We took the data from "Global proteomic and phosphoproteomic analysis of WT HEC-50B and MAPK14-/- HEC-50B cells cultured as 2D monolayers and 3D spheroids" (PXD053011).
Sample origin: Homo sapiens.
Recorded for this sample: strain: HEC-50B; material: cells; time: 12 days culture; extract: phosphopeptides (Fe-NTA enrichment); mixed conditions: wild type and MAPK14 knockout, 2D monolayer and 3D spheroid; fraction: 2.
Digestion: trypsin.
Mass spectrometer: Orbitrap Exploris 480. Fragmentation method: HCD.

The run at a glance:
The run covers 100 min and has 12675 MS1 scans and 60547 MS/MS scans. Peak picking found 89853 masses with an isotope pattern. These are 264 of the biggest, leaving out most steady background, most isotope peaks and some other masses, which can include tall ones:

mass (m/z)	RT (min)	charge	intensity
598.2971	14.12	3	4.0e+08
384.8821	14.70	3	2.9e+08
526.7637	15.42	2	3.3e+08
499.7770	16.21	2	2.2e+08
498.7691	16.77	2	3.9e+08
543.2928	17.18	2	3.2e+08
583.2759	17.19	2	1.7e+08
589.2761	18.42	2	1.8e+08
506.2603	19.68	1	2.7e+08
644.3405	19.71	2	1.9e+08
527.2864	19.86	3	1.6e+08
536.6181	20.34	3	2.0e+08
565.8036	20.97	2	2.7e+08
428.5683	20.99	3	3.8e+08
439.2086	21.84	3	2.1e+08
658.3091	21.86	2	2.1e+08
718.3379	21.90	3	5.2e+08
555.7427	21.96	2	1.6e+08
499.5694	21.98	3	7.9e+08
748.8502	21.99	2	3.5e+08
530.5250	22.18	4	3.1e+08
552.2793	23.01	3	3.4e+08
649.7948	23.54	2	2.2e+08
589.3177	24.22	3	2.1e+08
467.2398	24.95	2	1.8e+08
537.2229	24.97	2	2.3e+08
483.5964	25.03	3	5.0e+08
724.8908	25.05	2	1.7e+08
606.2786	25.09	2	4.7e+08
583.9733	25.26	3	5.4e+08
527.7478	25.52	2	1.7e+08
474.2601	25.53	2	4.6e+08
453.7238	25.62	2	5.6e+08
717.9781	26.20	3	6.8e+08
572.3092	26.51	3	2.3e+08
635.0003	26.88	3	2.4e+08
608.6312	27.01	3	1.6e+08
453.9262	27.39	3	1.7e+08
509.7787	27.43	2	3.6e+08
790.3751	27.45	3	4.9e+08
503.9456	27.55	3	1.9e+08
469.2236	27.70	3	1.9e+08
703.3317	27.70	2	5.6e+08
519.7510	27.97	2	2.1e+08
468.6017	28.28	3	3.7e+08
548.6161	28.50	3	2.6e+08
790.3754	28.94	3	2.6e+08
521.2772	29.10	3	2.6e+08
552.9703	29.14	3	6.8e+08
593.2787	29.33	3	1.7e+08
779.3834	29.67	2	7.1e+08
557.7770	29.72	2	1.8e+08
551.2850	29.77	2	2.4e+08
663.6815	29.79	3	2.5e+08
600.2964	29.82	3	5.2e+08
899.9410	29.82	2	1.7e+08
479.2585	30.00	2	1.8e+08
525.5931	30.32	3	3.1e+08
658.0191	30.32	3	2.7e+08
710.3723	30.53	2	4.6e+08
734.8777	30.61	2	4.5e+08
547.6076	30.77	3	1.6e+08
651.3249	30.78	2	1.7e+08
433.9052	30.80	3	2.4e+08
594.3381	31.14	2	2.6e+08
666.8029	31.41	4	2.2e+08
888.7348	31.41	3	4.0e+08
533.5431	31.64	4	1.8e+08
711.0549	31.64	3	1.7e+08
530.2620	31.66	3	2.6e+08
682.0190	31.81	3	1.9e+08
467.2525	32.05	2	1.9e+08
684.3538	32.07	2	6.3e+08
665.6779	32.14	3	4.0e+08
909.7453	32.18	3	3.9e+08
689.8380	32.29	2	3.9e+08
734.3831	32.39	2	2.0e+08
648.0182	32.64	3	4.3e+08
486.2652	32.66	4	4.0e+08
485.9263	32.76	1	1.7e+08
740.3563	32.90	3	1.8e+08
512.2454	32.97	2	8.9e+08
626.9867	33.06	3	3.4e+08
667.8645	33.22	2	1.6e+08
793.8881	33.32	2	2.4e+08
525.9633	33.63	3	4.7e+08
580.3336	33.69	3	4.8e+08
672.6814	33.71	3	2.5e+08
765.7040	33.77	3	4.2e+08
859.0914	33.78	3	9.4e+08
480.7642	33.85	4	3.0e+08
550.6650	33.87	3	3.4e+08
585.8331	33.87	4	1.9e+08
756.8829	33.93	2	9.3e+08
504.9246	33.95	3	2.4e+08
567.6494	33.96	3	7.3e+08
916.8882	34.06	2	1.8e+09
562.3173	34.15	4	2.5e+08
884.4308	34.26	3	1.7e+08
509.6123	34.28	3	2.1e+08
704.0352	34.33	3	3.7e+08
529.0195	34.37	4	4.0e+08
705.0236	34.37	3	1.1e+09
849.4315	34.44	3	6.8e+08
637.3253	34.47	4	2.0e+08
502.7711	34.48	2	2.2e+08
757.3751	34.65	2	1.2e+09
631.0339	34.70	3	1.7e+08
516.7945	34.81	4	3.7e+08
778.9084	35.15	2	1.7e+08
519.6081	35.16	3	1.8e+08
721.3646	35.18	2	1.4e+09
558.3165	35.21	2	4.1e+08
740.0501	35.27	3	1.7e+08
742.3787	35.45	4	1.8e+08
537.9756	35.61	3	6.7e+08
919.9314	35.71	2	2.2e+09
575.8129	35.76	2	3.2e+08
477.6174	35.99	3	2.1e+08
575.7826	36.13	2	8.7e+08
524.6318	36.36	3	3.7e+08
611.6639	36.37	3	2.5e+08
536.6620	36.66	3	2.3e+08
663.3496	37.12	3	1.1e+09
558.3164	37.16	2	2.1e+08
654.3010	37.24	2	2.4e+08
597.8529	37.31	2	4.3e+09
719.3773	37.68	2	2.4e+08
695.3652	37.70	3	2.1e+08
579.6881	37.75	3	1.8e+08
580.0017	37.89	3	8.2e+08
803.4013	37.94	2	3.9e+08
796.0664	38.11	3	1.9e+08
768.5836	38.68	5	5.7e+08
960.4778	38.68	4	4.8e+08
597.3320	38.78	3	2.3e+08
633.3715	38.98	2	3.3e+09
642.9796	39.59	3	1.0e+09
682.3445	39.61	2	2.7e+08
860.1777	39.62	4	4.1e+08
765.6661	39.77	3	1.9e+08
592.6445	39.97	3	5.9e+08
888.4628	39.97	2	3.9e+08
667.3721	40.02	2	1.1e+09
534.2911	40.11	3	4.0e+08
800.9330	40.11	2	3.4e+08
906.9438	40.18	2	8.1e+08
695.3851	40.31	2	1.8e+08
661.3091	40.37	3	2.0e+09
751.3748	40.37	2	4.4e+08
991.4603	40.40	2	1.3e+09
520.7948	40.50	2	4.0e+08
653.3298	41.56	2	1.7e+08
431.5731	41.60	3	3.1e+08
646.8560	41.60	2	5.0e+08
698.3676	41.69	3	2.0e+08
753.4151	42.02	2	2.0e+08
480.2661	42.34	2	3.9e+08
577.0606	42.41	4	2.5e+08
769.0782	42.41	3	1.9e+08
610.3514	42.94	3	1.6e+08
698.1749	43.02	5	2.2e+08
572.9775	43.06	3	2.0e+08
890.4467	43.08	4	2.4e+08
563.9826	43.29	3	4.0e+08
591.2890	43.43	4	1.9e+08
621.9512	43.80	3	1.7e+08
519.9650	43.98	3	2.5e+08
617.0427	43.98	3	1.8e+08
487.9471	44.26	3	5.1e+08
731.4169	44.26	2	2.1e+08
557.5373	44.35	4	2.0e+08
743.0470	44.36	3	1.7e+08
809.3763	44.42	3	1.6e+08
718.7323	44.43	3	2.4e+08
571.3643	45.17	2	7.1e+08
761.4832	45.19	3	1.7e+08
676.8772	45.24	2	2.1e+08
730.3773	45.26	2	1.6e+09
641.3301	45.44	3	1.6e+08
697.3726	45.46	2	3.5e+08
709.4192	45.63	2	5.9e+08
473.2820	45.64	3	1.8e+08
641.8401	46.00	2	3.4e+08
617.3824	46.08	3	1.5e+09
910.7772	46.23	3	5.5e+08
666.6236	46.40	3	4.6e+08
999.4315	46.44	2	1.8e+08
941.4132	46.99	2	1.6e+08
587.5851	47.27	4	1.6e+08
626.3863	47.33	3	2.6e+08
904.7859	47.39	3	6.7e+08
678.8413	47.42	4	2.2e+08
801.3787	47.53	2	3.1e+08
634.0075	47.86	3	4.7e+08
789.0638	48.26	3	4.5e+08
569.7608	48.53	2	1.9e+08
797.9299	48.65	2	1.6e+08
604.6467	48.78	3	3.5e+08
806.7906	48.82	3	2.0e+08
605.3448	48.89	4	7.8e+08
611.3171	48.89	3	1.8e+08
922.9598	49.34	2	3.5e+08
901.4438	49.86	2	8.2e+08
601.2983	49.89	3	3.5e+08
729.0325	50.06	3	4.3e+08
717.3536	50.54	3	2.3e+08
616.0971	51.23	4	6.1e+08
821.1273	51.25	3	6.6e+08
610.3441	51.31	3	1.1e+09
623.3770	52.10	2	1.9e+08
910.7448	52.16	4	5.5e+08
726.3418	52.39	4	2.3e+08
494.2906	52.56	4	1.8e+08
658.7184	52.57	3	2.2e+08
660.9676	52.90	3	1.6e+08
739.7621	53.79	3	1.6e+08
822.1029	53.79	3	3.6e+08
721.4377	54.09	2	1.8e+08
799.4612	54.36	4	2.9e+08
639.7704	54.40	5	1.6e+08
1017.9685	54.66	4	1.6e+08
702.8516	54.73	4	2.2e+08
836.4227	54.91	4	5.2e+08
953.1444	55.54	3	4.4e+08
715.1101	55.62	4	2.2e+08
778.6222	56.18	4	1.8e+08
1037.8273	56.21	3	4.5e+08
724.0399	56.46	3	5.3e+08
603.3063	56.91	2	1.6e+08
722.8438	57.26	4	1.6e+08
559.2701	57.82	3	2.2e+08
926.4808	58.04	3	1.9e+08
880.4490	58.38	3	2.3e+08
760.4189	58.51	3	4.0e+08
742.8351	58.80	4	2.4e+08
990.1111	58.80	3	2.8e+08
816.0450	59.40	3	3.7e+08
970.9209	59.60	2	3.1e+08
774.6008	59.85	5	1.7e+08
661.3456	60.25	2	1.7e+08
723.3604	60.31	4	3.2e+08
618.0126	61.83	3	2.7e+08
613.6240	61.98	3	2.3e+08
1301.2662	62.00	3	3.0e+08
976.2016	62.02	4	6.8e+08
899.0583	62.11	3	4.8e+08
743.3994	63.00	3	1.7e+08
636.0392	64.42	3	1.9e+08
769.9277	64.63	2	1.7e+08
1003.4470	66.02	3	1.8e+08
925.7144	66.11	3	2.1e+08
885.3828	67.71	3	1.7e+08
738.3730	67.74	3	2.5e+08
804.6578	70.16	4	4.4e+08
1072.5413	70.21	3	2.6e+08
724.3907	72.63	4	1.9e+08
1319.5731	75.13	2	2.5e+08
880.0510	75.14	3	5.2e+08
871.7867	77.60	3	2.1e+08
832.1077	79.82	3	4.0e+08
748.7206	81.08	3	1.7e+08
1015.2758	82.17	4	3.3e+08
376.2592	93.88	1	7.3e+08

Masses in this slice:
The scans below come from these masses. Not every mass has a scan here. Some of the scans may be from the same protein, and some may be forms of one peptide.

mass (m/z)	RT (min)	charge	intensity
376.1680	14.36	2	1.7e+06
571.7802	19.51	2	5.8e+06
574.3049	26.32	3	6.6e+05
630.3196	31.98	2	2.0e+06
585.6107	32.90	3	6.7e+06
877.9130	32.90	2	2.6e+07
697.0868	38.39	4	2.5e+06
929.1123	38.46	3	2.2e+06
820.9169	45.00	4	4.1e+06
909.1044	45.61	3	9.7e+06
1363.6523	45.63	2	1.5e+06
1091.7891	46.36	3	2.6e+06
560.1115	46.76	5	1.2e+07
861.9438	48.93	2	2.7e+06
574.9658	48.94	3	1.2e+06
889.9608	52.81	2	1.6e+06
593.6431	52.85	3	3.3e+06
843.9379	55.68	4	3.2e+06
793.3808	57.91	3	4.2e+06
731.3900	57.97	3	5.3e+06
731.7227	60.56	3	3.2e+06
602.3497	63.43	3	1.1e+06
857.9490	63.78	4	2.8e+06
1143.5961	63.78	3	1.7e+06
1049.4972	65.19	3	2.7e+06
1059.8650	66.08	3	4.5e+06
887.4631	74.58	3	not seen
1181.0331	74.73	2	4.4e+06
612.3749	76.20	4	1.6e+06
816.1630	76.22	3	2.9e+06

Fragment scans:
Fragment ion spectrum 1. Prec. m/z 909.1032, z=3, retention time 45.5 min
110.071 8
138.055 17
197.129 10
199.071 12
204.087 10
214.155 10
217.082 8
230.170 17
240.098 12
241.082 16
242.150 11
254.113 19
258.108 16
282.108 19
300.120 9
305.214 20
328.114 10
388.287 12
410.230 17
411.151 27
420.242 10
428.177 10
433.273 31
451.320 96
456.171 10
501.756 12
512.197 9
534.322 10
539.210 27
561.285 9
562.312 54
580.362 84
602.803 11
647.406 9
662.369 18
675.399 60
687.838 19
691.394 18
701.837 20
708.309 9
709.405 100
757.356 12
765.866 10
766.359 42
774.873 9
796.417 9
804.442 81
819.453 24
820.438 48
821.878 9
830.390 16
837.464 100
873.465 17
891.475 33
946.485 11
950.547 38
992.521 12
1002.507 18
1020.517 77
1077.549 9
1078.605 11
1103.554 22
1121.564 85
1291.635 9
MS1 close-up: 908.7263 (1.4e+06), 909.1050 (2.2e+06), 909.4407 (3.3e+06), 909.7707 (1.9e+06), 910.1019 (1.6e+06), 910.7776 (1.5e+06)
Peak labels:
451.320: y(1)+
580.362: y(2)+
709.405: y(3)+
837.464: y(4)+
950.547: y(5)+
1078.605: y(6)+
433.273: b(1)+
562.312: b(2)+
675.399: b(3)+
804.442: b(4)+
891.475: b(5)+
1020.517: b(6)+
1121.564: b(7)+
691.394: y(3)-H2O+
819.453: y(4)-H2O+
820.438: y(4)-NH3+
410.230: y(4)-H2O++
873.465: b(5)-H2O+
1002.507: b(6)-H2O+
1103.554: b(7)-H2O+
1291.635: b(9)-H3PO4+
534.322: a(2)+
647.406: a(3)+
992.521: a(6)+
199.071: int ES-H2O
214.155: int QI-CO
217.082: int ES
240.098: int EQ-H2O
242.150: int QI
258.108: int EQ
305.214: whole tag
Call: [TMTpro]-QEIESETTS[Phospho]EEQIQEEK[TMTpro]
Assignment confidence: low
Could also be: [TMTpro]-QEIESETT[Phospho]SEEQIQEEK[TMTpro] (low)
Source protein: Versican core protein (VCAN, P13611)

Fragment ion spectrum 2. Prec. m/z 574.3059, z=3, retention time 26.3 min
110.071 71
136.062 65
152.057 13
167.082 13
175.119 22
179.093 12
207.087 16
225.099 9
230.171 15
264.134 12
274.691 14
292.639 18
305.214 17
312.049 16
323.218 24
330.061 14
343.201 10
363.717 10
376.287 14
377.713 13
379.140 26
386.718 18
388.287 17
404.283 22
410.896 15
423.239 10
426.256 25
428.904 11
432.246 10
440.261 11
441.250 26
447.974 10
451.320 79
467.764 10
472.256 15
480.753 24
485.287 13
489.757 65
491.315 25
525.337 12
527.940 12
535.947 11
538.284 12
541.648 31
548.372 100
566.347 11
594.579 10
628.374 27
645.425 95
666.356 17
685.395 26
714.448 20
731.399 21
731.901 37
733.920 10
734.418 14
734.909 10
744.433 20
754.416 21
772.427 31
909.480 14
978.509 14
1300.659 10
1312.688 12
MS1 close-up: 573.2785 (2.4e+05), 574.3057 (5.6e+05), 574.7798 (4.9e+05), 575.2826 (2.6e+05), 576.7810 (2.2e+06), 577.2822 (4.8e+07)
Peak labels:
451.320: y(1)+
548.372: y(2)+
274.691: y(2)++
645.425: y(3)+
323.218: y(3)++
404.283: b(1)+
491.315: b(2)+
628.374: b(3)+
685.395: b(4)+
343.201: b(4)++
772.427: b(5)+
386.718: b(5)++
909.480: b(6)+
714.448: y(4)-H3PO4+
426.256: y(5)-H3PO4++
754.416: b(5)-H2O+
377.713: b(5)-H2O++
978.509: b(7)-H3PO4+
489.757: b(7)-H3PO4++
538.284: b(8)-H3PO4++
376.287: a(1)+
744.433: a(5)+
541.648: precursor-H3PO4+++
207.087: int SH-H2O
225.099: int SH
110.071: imm H
305.214: whole tag
Call: [TMTpro]-VSHGSHS[Phospho]PPK[TMTpro]
Assignment confidence: high
Source protein: Microcephalin (MCPH1, Q8NEM0)

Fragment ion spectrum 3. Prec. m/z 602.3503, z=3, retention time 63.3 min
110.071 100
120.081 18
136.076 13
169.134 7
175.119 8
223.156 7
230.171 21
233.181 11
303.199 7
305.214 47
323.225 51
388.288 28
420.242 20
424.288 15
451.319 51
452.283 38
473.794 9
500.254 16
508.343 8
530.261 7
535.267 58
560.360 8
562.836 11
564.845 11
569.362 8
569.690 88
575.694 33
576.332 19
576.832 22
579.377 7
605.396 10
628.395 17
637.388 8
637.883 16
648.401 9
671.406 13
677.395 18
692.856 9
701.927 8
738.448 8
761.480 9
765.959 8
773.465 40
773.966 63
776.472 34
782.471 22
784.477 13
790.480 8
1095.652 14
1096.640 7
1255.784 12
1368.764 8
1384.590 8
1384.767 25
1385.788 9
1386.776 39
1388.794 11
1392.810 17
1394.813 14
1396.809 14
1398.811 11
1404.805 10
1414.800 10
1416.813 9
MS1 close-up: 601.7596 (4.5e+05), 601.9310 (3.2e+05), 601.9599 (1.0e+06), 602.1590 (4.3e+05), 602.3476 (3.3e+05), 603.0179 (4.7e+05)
Peak labels:
451.319: y(1)+
579.377: y(2)+
452.283: b(1)+
677.395: b(3)+
790.480: b(4)+
473.794: b(5)++
648.401: y(3)-H3PO4+
761.480: y(4)-H3PO4+
1255.784: y(8)-H3PO4+
628.395: y(8)-H3PO4++
564.845: b(7)-H3PO4++
424.288: a(1)+
569.690: precursor-H3PO4+++
120.081: imm F
305.214: whole tag
Call: [TMTpro]-FPQLRLS[Phospho]QK[TMTpro]
Assignment confidence: high
Source protein: RNA-binding protein NOB1 (NOB1, Q9ULX3)

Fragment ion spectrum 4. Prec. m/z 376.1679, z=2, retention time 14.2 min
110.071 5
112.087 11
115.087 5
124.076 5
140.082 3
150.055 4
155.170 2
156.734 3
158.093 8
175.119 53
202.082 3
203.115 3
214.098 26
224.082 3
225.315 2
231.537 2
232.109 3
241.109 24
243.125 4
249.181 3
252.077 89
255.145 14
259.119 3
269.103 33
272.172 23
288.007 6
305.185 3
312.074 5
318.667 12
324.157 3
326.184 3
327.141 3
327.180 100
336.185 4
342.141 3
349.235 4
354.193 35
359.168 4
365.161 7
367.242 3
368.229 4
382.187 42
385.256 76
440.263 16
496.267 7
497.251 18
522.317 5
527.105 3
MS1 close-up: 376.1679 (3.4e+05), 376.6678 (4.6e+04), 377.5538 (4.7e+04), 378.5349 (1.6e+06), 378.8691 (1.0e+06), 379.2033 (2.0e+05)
Peak labels: nothing assigned
Call: unknown

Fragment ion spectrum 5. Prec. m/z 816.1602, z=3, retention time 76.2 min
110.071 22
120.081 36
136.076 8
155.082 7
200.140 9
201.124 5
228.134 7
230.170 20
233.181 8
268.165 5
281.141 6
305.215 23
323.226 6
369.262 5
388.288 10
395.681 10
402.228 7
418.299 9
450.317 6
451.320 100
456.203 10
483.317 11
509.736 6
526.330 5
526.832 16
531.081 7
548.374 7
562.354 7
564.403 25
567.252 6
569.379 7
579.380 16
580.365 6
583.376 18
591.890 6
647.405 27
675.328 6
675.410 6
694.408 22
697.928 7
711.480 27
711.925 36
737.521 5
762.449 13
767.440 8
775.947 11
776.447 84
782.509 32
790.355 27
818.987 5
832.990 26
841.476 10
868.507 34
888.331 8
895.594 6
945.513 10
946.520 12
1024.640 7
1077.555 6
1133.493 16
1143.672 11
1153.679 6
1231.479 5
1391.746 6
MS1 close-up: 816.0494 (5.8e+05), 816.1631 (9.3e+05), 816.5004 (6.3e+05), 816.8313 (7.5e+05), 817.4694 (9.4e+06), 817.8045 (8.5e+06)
Peak labels:
451.320: y(1)+
564.403: y(2)+
782.509: y(4)+
895.594: y(5)+
1024.640: y(6)+
1153.679: y(7)+
737.521: b(1)+
369.262: b(1)++
483.317: b(3)++
526.832: b(4)++
583.376: b(5)++
647.405: b(6)++
711.925: b(7)++
776.447: b(8)++
832.990: b(9)++
868.507: b(10)++
767.440: b(8)-H2O++
201.124: int SL
120.081: imm F
305.215: whole tag
Call: [TMTpro]-K[TMTpro]VESLQEEIAFLK[TMTpro]
Assignment confidence: high
Source protein: Vimentin (VIM, P08670)

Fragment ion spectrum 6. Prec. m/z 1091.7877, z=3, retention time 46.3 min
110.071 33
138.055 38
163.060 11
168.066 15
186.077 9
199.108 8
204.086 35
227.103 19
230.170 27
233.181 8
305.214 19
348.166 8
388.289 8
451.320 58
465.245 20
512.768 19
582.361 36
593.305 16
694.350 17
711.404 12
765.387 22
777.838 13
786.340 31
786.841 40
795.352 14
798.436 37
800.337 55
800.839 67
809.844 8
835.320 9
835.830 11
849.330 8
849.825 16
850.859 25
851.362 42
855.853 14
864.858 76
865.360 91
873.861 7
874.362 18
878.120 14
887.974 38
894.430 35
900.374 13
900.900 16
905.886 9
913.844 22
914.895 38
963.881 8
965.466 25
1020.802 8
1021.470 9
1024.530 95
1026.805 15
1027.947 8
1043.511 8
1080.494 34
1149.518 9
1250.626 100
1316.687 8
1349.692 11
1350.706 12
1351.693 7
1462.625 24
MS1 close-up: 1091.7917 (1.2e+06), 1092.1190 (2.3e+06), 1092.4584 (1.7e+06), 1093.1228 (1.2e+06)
Peak labels:
451.320: y(1)+
582.361: y(2)+
711.404: y(3)+
798.436: y(4)+
1024.530: y(6)+
512.768: y(6)++
1250.626: y(8)+
1349.692: y(9)+
465.245: b(1)+
593.305: b(2)+
694.350: b(3)+
765.387: b(4)+
894.430: b(5)+
965.466: b(6)+
1080.494: b(7)+
1149.518: b(8)-H3PO4+
849.330: b(12)-H3PO4++
913.844: b(13)-H3PO4++
110.071: imm H
305.214: whole tag
849.825: b(12)-H3PO4++ isotope
1350.706: y(9)+ isotope
Call: [TMTpro]-C[Carbamidomethyl]QTAEADS[Phospho]ES[Phospho]DHEVPEPESEMK[TMTpro]
Assignment confidence: high
Source protein: Condensin complex subunit 3 (NCAPG, Q9BPX3)

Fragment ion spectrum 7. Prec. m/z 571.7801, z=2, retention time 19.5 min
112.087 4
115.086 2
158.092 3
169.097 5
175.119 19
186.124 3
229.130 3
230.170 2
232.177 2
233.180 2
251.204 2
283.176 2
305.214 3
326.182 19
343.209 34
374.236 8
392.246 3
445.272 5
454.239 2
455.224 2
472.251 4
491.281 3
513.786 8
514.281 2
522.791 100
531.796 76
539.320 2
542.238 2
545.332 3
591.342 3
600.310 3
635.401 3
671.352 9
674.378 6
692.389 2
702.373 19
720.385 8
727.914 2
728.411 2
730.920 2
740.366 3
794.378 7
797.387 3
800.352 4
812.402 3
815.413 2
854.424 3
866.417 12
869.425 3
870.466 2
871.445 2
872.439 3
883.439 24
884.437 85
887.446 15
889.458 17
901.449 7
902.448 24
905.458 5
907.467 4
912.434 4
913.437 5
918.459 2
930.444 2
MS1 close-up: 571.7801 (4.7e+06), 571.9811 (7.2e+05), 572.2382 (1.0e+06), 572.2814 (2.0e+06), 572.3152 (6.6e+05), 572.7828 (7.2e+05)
Peak labels:
175.119: y(1)+
343.209: y(3)+
472.251: y(4)+
600.310: y(5)+
671.352: y(6)+
800.352: b(4)+
158.092: y(1)-NH3+
229.130: y(2)-NH3+
326.182: y(3)-NH3+
454.239: y(4)-H2O+
455.224: y(4)-NH3+
445.272: b(2)-H3PO4+
702.373: b(4)-H3PO4+
870.466: b(6)-H3PO4+
522.791: precursor-H3PO4++
112.087: imm R-NH3
305.214: whole tag
Call: [TMTpro]-S[Phospho]AQEPAR
Assignment confidence: high
Source protein: DnaJ homolog subfamily B member 1 (DNAJB1, P25685)

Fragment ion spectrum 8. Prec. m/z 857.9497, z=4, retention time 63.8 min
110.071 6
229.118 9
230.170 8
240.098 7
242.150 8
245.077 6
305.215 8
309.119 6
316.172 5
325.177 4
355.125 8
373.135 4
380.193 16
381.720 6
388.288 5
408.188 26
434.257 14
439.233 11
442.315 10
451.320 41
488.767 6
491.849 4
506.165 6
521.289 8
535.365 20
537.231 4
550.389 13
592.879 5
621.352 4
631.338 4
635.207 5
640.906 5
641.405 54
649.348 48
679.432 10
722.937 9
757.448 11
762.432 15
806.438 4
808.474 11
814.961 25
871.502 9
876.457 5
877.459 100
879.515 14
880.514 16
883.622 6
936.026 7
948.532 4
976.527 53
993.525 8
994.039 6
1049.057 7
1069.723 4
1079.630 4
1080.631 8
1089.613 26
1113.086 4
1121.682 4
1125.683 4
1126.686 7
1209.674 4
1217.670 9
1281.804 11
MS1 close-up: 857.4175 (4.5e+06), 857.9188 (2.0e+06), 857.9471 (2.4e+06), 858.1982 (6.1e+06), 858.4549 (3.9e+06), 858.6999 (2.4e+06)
Peak labels:
451.320: y(1)+
883.622: y(2)+
442.315: y(2)++
491.849: y(3)++
1069.723: y(4)+
535.365: y(4)++
592.879: y(5)++
1281.804: y(6)+
641.405: y(6)++
722.937: y(7)++
806.438: y(8)++
434.257: b(1)+
521.289: b(2)+
649.348: b(3)+
762.432: b(4)+
877.459: b(5)+
976.527: b(6)+
1089.613: b(7)+
1217.670: b(8)+
757.448: y(8)-H3PO4++
814.961: y(9)-H3PO4++
871.502: y(10)-H3PO4++
936.026: y(11)-H3PO4++
631.338: b(3)-H2O+
621.352: a(3)+
948.532: a(6)+
229.118: int ID
242.150: int QI
245.077: int DE
355.125: int QDE-H2O
373.135: int QDE
305.215: whole tag
Call: [TMTpro]-ESQIDVLQQDELDS[Phospho]YPDSVK[TMTpro]K[TMTpro]
Assignment confidence: high
Source protein: Nectin-3 (NECTIN3, Q9NQS3)

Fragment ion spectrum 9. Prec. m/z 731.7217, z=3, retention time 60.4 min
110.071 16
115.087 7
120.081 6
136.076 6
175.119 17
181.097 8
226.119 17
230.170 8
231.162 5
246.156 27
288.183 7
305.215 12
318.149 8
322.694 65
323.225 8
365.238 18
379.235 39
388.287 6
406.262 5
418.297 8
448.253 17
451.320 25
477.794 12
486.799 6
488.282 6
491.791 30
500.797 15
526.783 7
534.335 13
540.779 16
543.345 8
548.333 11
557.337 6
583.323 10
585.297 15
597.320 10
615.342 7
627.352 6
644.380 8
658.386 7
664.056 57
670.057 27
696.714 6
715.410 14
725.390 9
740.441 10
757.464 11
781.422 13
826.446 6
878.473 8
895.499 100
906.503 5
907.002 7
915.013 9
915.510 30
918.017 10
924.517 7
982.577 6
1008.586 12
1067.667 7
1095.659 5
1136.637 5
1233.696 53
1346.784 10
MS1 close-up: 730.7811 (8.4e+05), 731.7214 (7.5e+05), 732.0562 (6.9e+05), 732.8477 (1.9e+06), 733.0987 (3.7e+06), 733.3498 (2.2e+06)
Peak labels: nothing assigned
Call: unassigned

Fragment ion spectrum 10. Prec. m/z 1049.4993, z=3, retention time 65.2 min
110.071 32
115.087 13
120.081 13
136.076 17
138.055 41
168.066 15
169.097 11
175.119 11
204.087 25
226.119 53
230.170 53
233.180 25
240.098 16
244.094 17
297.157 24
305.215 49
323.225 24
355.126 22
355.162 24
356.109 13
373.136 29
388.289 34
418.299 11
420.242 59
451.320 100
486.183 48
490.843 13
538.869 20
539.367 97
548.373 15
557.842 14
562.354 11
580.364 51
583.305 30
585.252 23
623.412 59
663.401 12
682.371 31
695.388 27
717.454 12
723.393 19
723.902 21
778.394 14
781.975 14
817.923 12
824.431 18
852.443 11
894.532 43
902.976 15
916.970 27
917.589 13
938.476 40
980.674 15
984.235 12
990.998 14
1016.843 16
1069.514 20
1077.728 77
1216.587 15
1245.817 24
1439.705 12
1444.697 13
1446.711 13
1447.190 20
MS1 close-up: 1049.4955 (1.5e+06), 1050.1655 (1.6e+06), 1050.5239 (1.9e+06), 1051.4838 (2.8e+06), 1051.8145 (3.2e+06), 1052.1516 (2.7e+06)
Peak labels:
451.320: y(1)+
580.364: y(2)+
695.388: y(3)+
824.431: y(4)+
938.476: y(5)+
1069.514: y(6)+
1216.587: y(7)+
420.242: b(1)+
583.305: b(2)+
682.371: b(3)+
557.842: b(4)++
562.354: y(2)-H2O+
723.393: b(7)-H3PO4++
852.443: b(9)-H3PO4++
916.970: b(10)-H3PO4++
1016.843: precursor-H3PO4+++
120.081: imm F
136.076: imm Y
305.215: whole tag
Call: [TMTpro]-DYVK[TMTpro]FS[Phospho]DEEEFMNEDEK[TMTpro]
Assignment confidence: high
Source protein: NEDD4-binding protein 2 (N4BP2, Q86UW6)

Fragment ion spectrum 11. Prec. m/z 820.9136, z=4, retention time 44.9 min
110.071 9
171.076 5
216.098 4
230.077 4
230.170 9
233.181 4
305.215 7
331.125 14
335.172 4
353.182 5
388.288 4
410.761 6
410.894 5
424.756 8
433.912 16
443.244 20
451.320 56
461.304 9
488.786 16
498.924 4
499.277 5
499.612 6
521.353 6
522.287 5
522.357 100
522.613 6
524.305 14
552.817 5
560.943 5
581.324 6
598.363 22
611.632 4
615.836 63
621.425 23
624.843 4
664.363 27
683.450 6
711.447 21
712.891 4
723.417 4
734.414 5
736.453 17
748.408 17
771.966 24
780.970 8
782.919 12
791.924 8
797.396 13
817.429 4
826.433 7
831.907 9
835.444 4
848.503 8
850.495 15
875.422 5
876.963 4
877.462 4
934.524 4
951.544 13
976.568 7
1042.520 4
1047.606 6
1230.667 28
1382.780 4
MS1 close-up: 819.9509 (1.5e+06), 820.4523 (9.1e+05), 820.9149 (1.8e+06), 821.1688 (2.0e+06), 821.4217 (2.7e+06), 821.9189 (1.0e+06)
Peak labels:
451.320: y(1)+
522.357: y(2)+
621.425: y(3)+
736.453: y(4)+
850.495: y(5)+
951.544: y(6)+
461.304: b(2)+
598.363: b(3)+
711.447: b(4)+
848.503: b(5)+
424.756: b(5)++
976.568: b(6)+
488.786: b(6)++
1047.606: b(7)+
524.305: b(7)++
552.817: b(8)++
581.324: b(9)++
797.396: b(13)++
560.943: b(14)+++
934.524: y(6)-NH3+
1230.667: b(10)-H3PO4+
615.836: b(10)-H3PO4++
664.363: b(11)-H3PO4++
712.891: b(12)-H3PO4++
748.408: b(13)-H3PO4++
791.924: b(14)-H3PO4++
831.907: b(14)-H2O++
835.444: b(15)-H3PO4++
875.422: b(15)-H2O++
683.450: a(4)+
216.098: int TN
230.077: int ND
331.125: int TND
353.182: int PPAS
110.071: imm H
305.215: whole tag
Call: [TMTpro]-GVHIHQAGGS[Phospho]PPASSTSSSSLTNDVAK[TMTpro]
Assignment confidence: high
Source protein: Regulatory-associated protein of mTOR (RPTOR, Q8N122)

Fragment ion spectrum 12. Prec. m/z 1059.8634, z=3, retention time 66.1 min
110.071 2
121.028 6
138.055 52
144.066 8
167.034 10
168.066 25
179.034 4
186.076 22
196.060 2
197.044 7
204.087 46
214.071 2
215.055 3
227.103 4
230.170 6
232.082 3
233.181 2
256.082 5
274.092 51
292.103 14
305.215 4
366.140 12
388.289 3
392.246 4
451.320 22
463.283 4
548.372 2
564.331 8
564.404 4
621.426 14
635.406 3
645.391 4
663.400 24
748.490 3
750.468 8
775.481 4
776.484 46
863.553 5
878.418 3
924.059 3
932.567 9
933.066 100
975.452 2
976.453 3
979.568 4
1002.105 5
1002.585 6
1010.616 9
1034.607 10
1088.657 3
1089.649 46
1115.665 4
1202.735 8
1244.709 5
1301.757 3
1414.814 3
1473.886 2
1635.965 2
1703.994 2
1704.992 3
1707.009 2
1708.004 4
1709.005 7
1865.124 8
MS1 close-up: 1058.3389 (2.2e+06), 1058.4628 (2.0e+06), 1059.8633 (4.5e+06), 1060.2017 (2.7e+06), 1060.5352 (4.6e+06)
Peak labels:
451.320: y(1)+
564.404: y(2)+
621.426: y(3)+
750.468: y(4)+
863.553: y(5)+
1089.649: y(7)+
1202.735: y(8)+
1473.886: y(11)+
392.246: b(1)+
463.283: b(2)+
564.331: b(3)+
663.400: b(4)+
776.484: b(5)+
1002.585: b(7)+
1115.665: b(8)+
1244.709: b(9)+
1414.814: b(11)+
645.391: b(4)-H2O+
635.406: a(4)+
748.490: a(5)+
138.055: oxonium HexNAc fragment
144.066: oxonium HexNAc fragment
168.066: oxonium HexNAc-2H2O
186.076: oxonium HexNAc-H2O
204.087: oxonium HexNAc
274.092: oxonium NeuAc-H2O
292.103: oxonium NeuAc
366.140: oxonium HexHexNAc
933.066: Y0++
1034.607: Y1++
1865.124: Y0+
227.103: int PE
305.215: whole tag
Call: [TMTpro]-SATVIPEIEGIK[TMTpro] with O-linked sugar of composition HexNAc2Hex2NeuAc2 (+1312.455 Da) (unlocalised)
Assignment confidence: fairly high
Source protein: Versican core protein (VCAN, P13611)

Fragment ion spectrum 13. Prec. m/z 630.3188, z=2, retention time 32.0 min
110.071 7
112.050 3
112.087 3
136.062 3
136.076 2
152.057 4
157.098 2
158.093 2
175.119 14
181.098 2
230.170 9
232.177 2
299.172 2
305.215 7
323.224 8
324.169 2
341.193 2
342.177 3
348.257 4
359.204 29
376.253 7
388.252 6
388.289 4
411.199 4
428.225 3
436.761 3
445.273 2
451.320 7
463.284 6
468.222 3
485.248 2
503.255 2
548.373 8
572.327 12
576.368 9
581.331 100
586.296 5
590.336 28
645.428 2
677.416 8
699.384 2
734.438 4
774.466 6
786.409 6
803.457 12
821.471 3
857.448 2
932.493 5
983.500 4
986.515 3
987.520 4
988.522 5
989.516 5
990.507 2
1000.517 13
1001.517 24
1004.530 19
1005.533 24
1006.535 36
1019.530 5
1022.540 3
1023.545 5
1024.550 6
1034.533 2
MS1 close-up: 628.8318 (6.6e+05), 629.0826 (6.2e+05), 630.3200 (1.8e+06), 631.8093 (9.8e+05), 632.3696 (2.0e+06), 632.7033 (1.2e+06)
Peak labels:
175.119: y(1)+
359.204: y(3)+
376.253: b(1)+
463.284: b(2)+
576.368: b(3)+
677.416: b(4)+
734.438: b(5)+
158.093: y(1)-NH3+
341.193: y(3)-H2O+
342.177: y(3)-NH3+
428.225: y(4)-H3PO4+
485.248: y(5)-H3PO4+
586.296: y(6)-H3PO4+
699.384: y(7)-H3PO4+
786.409: y(8)-H3PO4+
445.273: b(2)-H2O+
803.457: b(6)-H3PO4+
348.257: a(1)+
548.373: a(3)+
581.331: precursor-H3PO4++
112.087: imm R-NH3
305.215: whole tag
Call: [TMTpro]-ASLTGS[Phospho]PSR
Assignment confidence: high
Source protein: Uncharacterized protein DKFZp434B061 (Q9UF83)

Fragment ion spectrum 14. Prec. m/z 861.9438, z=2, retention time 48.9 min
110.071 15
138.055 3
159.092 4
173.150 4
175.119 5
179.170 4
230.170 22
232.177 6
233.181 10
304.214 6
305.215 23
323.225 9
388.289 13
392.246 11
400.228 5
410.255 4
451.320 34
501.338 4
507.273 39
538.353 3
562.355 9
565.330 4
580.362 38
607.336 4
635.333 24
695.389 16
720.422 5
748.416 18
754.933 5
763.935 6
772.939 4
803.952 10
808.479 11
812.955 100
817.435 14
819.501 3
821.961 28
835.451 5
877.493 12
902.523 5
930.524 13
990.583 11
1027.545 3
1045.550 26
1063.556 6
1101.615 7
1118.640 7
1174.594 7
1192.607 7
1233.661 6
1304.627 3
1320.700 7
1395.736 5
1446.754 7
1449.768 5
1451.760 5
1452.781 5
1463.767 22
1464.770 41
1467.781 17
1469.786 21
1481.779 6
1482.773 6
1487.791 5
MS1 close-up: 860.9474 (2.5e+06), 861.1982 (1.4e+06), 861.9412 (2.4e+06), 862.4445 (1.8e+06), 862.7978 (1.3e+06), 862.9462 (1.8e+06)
Peak labels:
451.320: y(1)+
580.362: y(2)+
695.389: y(3)+
808.479: y(4)+
392.246: b(1)+
507.273: b(2)+
635.333: b(3)+
748.416: b(4)+
562.355: y(2)-H2O+
877.493: y(5)-H3PO4+
990.583: y(6)-H3PO4+
1118.640: y(7)-H3PO4+
1233.661: y(8)-H3PO4+
817.435: b(5)-H3PO4+
930.524: b(6)-H3PO4+
1045.550: b(7)-H3PO4+
1174.594: b(8)-H3PO4+
607.336: a(3)+
720.422: a(4)+
812.955: precursor-H3PO4++
305.215: whole tag
Call: [TMTpro]-SDQLS[Phospho]LDEK[TMTpro]
Assignment confidence: high
Source protein: WD repeat and FYVE domain-containing protein 3 (WDFY3, Q8IZQ1)

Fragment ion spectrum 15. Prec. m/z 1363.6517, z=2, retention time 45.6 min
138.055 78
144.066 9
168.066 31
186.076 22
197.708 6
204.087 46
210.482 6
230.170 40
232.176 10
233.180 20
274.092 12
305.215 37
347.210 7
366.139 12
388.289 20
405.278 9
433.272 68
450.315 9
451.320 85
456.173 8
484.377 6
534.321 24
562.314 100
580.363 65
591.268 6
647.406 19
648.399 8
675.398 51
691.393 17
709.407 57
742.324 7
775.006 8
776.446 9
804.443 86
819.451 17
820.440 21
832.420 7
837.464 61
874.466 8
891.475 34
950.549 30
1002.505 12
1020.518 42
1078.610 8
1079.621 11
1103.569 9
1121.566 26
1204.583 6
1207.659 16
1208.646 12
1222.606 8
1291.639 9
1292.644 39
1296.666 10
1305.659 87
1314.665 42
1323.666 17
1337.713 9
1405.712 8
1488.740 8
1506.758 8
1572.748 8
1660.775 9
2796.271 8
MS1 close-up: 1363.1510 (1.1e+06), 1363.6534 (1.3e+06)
Peak labels:
451.320: y(1)+
580.363: y(2)+
709.407: y(3)+
837.464: y(4)+
950.549: y(5)+
1078.610: y(6)+
1207.659: y(7)+
433.272: b(1)+
562.314: b(2)+
675.398: b(3)+
804.443: b(4)+
891.475: b(5)+
1020.518: b(6)+
1121.566: b(7)+
1222.606: b(8)+
691.393: y(3)-H2O+
819.451: y(4)-H2O+
820.440: y(4)-NH3+
1405.712: y(9)-H3PO4+
1506.758: y(10)-H3PO4+
1002.505: b(6)-H2O+
1291.639: b(9)-H3PO4+
405.278: a(1)+
534.321: a(2)+
647.406: a(3)+
776.446: a(4)+
305.215: whole tag
1079.621: y(6)+ isotope
1292.644: b(9)-H3PO4+ isotope
Call: [TMTpro]-QEIESETTS[Phospho]EEQIQEEK[TMTpro] picked at isotope +1
Assignment confidence: fairly high
Source protein: Versican core protein (VCAN, P13611)

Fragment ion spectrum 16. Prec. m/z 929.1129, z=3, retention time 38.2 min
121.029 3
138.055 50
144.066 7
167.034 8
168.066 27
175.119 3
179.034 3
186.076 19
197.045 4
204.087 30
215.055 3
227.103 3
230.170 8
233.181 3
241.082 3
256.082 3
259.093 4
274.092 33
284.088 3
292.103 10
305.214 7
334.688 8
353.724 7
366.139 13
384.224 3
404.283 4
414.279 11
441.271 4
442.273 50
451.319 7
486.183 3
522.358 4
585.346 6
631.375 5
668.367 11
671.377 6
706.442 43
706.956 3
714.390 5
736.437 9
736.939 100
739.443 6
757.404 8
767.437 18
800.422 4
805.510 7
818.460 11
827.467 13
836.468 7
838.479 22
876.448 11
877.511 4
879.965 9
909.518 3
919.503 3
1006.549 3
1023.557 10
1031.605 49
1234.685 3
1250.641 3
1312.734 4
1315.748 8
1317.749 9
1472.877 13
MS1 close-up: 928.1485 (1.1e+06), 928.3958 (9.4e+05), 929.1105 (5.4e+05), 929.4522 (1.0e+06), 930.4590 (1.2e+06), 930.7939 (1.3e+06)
Peak labels:
451.319: y(1)+
522.358: y(2)+
706.442: y(4)+
353.724: y(4)++
805.510: y(5)+
1031.605: y(7)+
442.273: b(1)+
668.367: b(3)+
334.688: b(3)++
767.437: b(4)+
384.224: b(4)++
414.279: a(1)+
739.443: a(4)+
138.055: oxonium HexNAc fragment
144.066: oxonium HexNAc fragment
168.066: oxonium HexNAc-2H2O
186.076: oxonium HexNAc-H2O
204.087: oxonium HexNAc
274.092: oxonium NeuAc-H2O
292.103: oxonium NeuAc
366.139: oxonium HexHexNAc
736.939: Y0++
838.479: Y1++
1472.877: Y0+
227.103: int PE
305.214: whole tag
Call: [TMTpro]-HPEVPS[Glycan:O-HexNAc2Hex2NeuAc2]AK[TMTpro]
Assignment confidence: fairly high
Source protein: Versican core protein (VCAN, P13611)

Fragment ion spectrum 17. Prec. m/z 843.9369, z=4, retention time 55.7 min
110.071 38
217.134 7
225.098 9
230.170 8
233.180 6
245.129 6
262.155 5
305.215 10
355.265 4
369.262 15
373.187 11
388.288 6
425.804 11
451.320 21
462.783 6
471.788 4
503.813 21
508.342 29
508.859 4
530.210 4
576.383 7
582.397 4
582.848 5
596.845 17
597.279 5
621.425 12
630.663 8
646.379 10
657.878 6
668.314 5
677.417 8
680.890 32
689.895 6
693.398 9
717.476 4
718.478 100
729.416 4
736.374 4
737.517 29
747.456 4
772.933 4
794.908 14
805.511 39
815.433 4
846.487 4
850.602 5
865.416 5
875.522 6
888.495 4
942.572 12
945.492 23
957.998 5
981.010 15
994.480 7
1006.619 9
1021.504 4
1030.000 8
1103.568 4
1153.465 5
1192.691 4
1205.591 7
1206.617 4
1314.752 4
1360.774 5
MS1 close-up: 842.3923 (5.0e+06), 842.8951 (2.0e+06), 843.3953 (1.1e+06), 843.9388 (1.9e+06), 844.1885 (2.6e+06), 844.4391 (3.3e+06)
Peak labels:
451.320: y(1)+
508.342: y(2)+
621.425: y(3)+
718.478: y(4)+
805.511: y(5)+
942.572: y(6)+
471.788: y(6)++
1314.752: y(9)+
657.878: y(9)++
693.398: y(10)++
815.433: y(12)++
957.998: y(15)++
737.517: b(1)+
369.262: b(1)++
1006.619: b(4)+
503.813: b(4)++
1192.691: b(6)+
596.845: b(6)++
646.379: b(7)++
994.480: b(13)++
1030.000: b(14)++
462.783: y(6)-H2O++
1360.774: b(8)-H3PO4+
680.890: b(8)-H3PO4++
729.416: b(9)-H3PO4++
772.933: b(10)-H3PO4++
945.492: b(13)-H3PO4++
981.010: b(14)-H3PO4++
217.134: int PF-CO
225.098: int HS
245.129: int PF
373.187: int PFQ
530.210: int PSTED
597.279: int PFQHS
110.071: imm H
305.215: whole tag
Call: [TMTpro]-K[TMTpro]PGDGEVS[Phospho]PSTEDAPFQHSPLGK[TMTpro]
Assignment confidence: high
Source protein: Germinal-center associated nuclear protein (MCM3AP, O60318)

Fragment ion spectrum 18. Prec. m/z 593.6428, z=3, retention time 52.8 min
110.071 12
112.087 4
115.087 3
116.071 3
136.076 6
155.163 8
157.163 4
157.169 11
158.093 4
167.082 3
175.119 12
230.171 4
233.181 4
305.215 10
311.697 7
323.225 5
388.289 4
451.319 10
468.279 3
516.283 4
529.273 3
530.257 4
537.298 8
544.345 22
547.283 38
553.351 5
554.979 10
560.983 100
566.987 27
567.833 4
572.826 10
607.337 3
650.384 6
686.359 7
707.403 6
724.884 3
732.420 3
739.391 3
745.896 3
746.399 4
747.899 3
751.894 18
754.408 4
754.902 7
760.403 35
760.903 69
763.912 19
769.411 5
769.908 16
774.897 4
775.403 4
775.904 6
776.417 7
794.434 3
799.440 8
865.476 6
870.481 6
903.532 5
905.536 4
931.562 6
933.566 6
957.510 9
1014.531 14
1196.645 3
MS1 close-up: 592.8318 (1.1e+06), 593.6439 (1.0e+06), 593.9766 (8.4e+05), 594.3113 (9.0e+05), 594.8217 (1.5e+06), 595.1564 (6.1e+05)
Peak labels:
175.119: y(1)+
547.283: y(5)+
516.283: y(10)++
572.826: y(11)++
468.279: b(1)+
158.093: y(1)-NH3+
529.273: y(5)-H2O+
530.257: y(5)-NH3+
686.359: y(6)-NH3+
799.440: y(7)-NH3+
870.481: y(8)-NH3+
957.510: y(9)-NH3+
1014.531: y(10)-NH3+
607.337: y(12)-H3PO4++
537.298: b(2)-H3PO4+
650.384: b(3)-H3PO4+
707.403: b(4)-H3PO4+
794.434: b(5)-H3PO4+
865.476: b(6)-H3PO4+
567.833: b(8)-H3PO4++
560.983: precursor-H3PO4+++
112.087: imm R-NH3
136.076: imm Y
305.215: whole tag
Call: [TMTpro]-YS[Phospho]LGSALRPSTSR
Assignment confidence: high
Source protein: Vimentin (VIM, P08670)

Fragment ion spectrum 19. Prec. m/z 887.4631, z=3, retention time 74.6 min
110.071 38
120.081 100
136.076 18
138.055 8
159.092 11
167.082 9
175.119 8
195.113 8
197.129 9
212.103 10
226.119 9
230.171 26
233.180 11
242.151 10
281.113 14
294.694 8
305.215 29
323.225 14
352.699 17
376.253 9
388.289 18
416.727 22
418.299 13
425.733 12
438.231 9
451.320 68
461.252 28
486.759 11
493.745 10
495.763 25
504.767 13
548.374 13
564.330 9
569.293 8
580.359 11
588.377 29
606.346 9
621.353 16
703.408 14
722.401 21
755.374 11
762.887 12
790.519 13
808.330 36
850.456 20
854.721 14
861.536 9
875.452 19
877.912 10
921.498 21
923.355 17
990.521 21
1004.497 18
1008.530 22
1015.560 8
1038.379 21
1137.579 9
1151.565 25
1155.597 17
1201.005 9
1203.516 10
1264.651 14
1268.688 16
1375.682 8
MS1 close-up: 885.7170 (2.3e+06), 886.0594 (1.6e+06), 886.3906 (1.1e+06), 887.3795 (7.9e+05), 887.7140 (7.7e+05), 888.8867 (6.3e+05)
Peak labels:
451.320: y(1)+
588.377: y(2)+
294.694: y(2)++
703.408: y(3)+
875.452: y(5)+
438.231: y(5)++
1004.497: y(6)+
1151.565: y(7)+
1264.651: y(8)+
564.330: b(3)+
621.353: b(4)+
722.401: b(5)+
850.456: b(6)+
921.498: b(7)+
1008.530: b(8)+
1155.597: b(9)+
1268.688: b(10)+
493.745: y(6)-H2O++
1375.682: y(9)-NH3+
990.521: b(8)-H2O+
1137.579: b(9)-H2O+
242.151: int LQ
110.071: imm H
120.081: imm F
305.215: whole tag
Call: [TMTpro]-GTTGTQASFLQLFEGDDHK[TMTpro]
Assignment confidence: high
Source protein: Adenylosuccinate lyase (ADSL, P30566)

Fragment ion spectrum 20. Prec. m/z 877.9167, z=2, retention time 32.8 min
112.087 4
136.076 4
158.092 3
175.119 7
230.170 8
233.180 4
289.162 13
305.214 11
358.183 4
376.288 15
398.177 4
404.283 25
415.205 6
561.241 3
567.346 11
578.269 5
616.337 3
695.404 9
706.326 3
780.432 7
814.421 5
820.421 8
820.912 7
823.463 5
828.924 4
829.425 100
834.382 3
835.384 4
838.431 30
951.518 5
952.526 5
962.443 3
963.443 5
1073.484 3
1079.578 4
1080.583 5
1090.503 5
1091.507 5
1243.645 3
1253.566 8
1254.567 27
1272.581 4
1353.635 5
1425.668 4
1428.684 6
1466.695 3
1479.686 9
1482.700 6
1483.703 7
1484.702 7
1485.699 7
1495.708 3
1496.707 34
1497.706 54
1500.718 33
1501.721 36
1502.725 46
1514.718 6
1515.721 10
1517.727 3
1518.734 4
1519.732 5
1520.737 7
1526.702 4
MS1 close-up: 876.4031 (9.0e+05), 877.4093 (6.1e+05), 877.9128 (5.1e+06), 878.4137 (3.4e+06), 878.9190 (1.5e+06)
Peak labels:
175.119: y(1)+
289.162: y(3)+
404.283: b(1)+
567.346: b(2)+
695.404: b(3)+
823.463: b(4)+
951.518: b(5)+
1079.578: b(6)+
158.092: y(1)-NH3+
358.183: y(4)-H3PO4+
415.205: y(5)-H3PO4+
578.269: y(6)-H3PO4+
706.326: y(7)-H3PO4+
834.382: y(8)-H3PO4+
962.443: y(9)-H3PO4+
1090.503: y(10)-H3PO4+
1253.566: y(11)-H3PO4+
376.288: a(1)+
828.924: precursor-H3PO4++
112.087: imm R-NH3
136.076: imm Y
305.214: whole tag
952.526: b(5)+ isotope
1080.583: b(6)+ isotope
1091.507: y(10)-H3PO4+ isotope
Call: [TMTpro]-VYQQQQYGS[Phospho]GGR
Assignment confidence: high
Source protein: Isoform 3 of Heterogeneous nuclear ribonucleoprotein A/B (HNRNPAB, Q99729-3) (or a close relative)

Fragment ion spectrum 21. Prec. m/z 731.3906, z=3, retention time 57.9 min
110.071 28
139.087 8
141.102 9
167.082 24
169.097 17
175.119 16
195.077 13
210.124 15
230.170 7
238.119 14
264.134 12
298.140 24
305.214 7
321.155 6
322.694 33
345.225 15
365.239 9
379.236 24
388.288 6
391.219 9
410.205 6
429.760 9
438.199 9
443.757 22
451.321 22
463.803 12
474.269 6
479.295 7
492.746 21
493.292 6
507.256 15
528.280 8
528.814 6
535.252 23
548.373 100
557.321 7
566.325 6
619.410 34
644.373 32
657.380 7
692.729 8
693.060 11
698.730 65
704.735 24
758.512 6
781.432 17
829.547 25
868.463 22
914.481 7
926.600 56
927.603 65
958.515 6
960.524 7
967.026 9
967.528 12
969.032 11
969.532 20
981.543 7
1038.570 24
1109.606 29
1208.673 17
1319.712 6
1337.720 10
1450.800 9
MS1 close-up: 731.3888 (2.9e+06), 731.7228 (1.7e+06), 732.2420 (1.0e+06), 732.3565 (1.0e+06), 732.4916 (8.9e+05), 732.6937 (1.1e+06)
Peak labels:
175.119: y(1)+
345.225: y(3)+
474.269: y(4)+
644.373: y(6)+
322.694: y(6)++
781.432: y(7)+
391.219: y(7)++
868.463: y(8)+
981.543: y(9)+
1038.570: y(10)+
1109.606: y(11)+
1208.673: y(12)+
1337.720: y(13)+
1450.800: y(14)+
492.746: b(5)++
1319.712: y(13)-H2O+
379.236: b(4)-H3PO4++
443.757: b(5)-H3PO4++
493.292: b(6)-H3PO4++
528.814: b(7)-H3PO4++
557.321: b(8)-H3PO4++
657.380: b(10)-H3PO4++
698.730: precursor-H3PO4+++
110.071: imm H
305.214: whole tag
Call: [TMTpro]-RNS[Phospho]IEVAGLSHGLEGLR
Assignment confidence: high
Source protein: Tyrosine-protein phosphatase non-receptor type 21 (PTPN21, Q16825)

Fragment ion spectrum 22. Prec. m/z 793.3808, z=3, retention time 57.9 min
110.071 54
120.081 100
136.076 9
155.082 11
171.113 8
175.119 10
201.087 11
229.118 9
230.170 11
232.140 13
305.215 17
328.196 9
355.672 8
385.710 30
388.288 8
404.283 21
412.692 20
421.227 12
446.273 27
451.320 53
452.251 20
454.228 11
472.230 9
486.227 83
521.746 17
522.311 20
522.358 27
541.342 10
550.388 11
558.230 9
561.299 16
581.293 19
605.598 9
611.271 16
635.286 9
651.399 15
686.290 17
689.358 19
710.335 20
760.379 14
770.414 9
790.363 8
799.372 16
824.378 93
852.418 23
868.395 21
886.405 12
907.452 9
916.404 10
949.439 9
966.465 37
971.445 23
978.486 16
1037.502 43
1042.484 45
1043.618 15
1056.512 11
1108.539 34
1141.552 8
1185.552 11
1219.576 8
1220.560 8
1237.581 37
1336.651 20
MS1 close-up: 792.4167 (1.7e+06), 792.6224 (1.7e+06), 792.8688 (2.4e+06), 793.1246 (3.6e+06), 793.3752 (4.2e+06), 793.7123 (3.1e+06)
Peak labels:
175.119: y(1)+
232.140: y(2)+
446.273: y(4)+
561.299: y(5)+
689.358: y(6)+
852.418: y(7)+
966.465: y(8)+
1037.502: y(9)+
1108.539: y(10)+
1237.581: y(11)+
1336.651: y(12)+
452.251: b(1)+
581.293: b(2)+
710.335: b(3)+
824.378: b(4)+
971.445: b(5)+
1042.484: b(6)+
1141.552: b(7)+
328.196: y(3)-NH3+
949.439: y(8)-NH3+
1219.576: y(11)-H2O+
1220.560: y(11)-NH3+
760.379: b(4)-CH4SO+
907.452: b(5)-CH4SO+
978.486: b(6)-CH4SO+
171.113: int AV
201.087: int EA
229.118: int VE
120.081: imm F
136.076: imm Y
305.215: whole tag
Call: [TMTpro]-M[Oxidation]EENFAVEAANYQDTIGR
Assignment confidence: high
Source protein: Vimentin (VIM, P08670)

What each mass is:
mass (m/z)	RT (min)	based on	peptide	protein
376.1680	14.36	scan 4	unknown	-
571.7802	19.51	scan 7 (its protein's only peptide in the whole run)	[TMTpro]-S[Phospho]AQEPAR	DNAJB1 (rests on one peptide)
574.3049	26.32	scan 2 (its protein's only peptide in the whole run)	[TMTpro]-VSHGSHS[Phospho]PPK[TMTpro]	MCPH1 (rests on one peptide)
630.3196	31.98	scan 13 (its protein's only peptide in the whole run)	[TMTpro]-ASLTGS[Phospho]PSR	Uncharacterized protein DKFZp434B061 (Q9UF83) (rests on one peptide)
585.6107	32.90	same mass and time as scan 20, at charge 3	[TMTpro]-VYQQQQYGS[Phospho]GGR	HNRNPAB (or a close relative)
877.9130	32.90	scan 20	[TMTpro]-VYQQQQYGS[Phospho]GGR	HNRNPAB (or a close relative)
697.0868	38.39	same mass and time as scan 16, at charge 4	[TMTpro]-HPEVPS[Glycan:O-HexNAc2Hex2NeuAc2]AK[TMTpro]	VCAN
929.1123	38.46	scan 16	[TMTpro]-HPEVPS[Glycan:O-HexNAc2Hex2NeuAc2]AK[TMTpro]	VCAN
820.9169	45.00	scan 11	[TMTpro]-GVHIHQAGGS[Phospho]PPASSTSSSSLTNDVAK[TMTpro]	RPTOR
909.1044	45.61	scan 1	[TMTpro]-QEIESETTS[Phospho]EEQIQEEK[TMTpro] (site uncertain)	VCAN
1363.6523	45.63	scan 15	[TMTpro]-QEIESETTS[Phospho]EEQIQEEK[TMTpro] picked at isotope +1	VCAN
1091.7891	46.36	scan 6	[TMTpro]-C[Carbamidomethyl]QTAEADS[Phospho]ES[Phospho]DHEVPEPESEMK[TMTpro]	NCAPG
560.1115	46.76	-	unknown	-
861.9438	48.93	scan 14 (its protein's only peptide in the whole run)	[TMTpro]-SDQLS[Phospho]LDEK[TMTpro]	WDFY3 (rests on one peptide)
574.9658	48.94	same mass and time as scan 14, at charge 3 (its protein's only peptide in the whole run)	[TMTpro]-SDQLS[Phospho]LDEK[TMTpro]	WDFY3 (rests on one peptide)
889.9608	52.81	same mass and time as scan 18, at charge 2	[TMTpro]-YS[Phospho]LGSALRPSTSR	VIM
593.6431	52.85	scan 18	[TMTpro]-YS[Phospho]LGSALRPSTSR	VIM
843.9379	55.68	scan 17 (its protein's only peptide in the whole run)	[TMTpro]-K[TMTpro]PGDGEVS[Phospho]PSTEDAPFQHSPLGK[TMTpro]	MCM3AP (rests on one peptide)
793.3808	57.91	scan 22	[TMTpro]-M[Oxidation]EENFAVEAANYQDTIGR	VIM
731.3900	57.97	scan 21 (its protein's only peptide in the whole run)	[TMTpro]-RNS[Phospho]IEVAGLSHGLEGLR	PTPN21 (rests on one peptide)
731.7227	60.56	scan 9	unknown	-
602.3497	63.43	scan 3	[TMTpro]-FPQLRLS[Phospho]QK[TMTpro]	NOB1
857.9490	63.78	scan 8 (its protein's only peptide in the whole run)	[TMTpro]-ESQIDVLQQDELDS[Phospho]YPDSVK[TMTpro]K[TMTpro]	NECTIN3 (rests on one peptide)
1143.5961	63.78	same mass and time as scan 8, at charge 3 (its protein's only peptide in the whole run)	[TMTpro]-ESQIDVLQQDELDS[Phospho]YPDSVK[TMTpro]K[TMTpro]	NECTIN3 (rests on one peptide)
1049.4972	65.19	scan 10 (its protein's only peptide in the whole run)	[TMTpro]-DYVK[TMTpro]FS[Phospho]DEEEFMNEDEK[TMTpro]	N4BP2 (rests on one peptide)
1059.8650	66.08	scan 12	[TMTpro]-SATVIPEIEGIK[TMTpro], carrying O-linked sugar of composition HexNAc2Hex2NeuAc2 (+1312.455 Da) at an undetermined site	VCAN
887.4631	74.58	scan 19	[TMTpro]-GTTGTQASFLQLFEGDDHK[TMTpro]	ADSL
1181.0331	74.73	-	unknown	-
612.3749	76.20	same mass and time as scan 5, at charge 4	[TMTpro]-K[TMTpro]VESLQEEIAFLK[TMTpro]	VIM
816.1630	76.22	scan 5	[TMTpro]-K[TMTpro]VESLQEEIAFLK[TMTpro]	VIM

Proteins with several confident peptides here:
- Scans 1, 12, 15 and 16: 3 peptides of Versican core protein (VCAN, P13611). These scans cover residues 2108-2124, 2468-2475 and 2699-2710 of its 3396 residues.
- Scans 5, 18 and 22: 3 peptides of Vimentin (VIM, P08670). These scans cover residues 38-50, 223-235 and 347-364 of its 466 residues.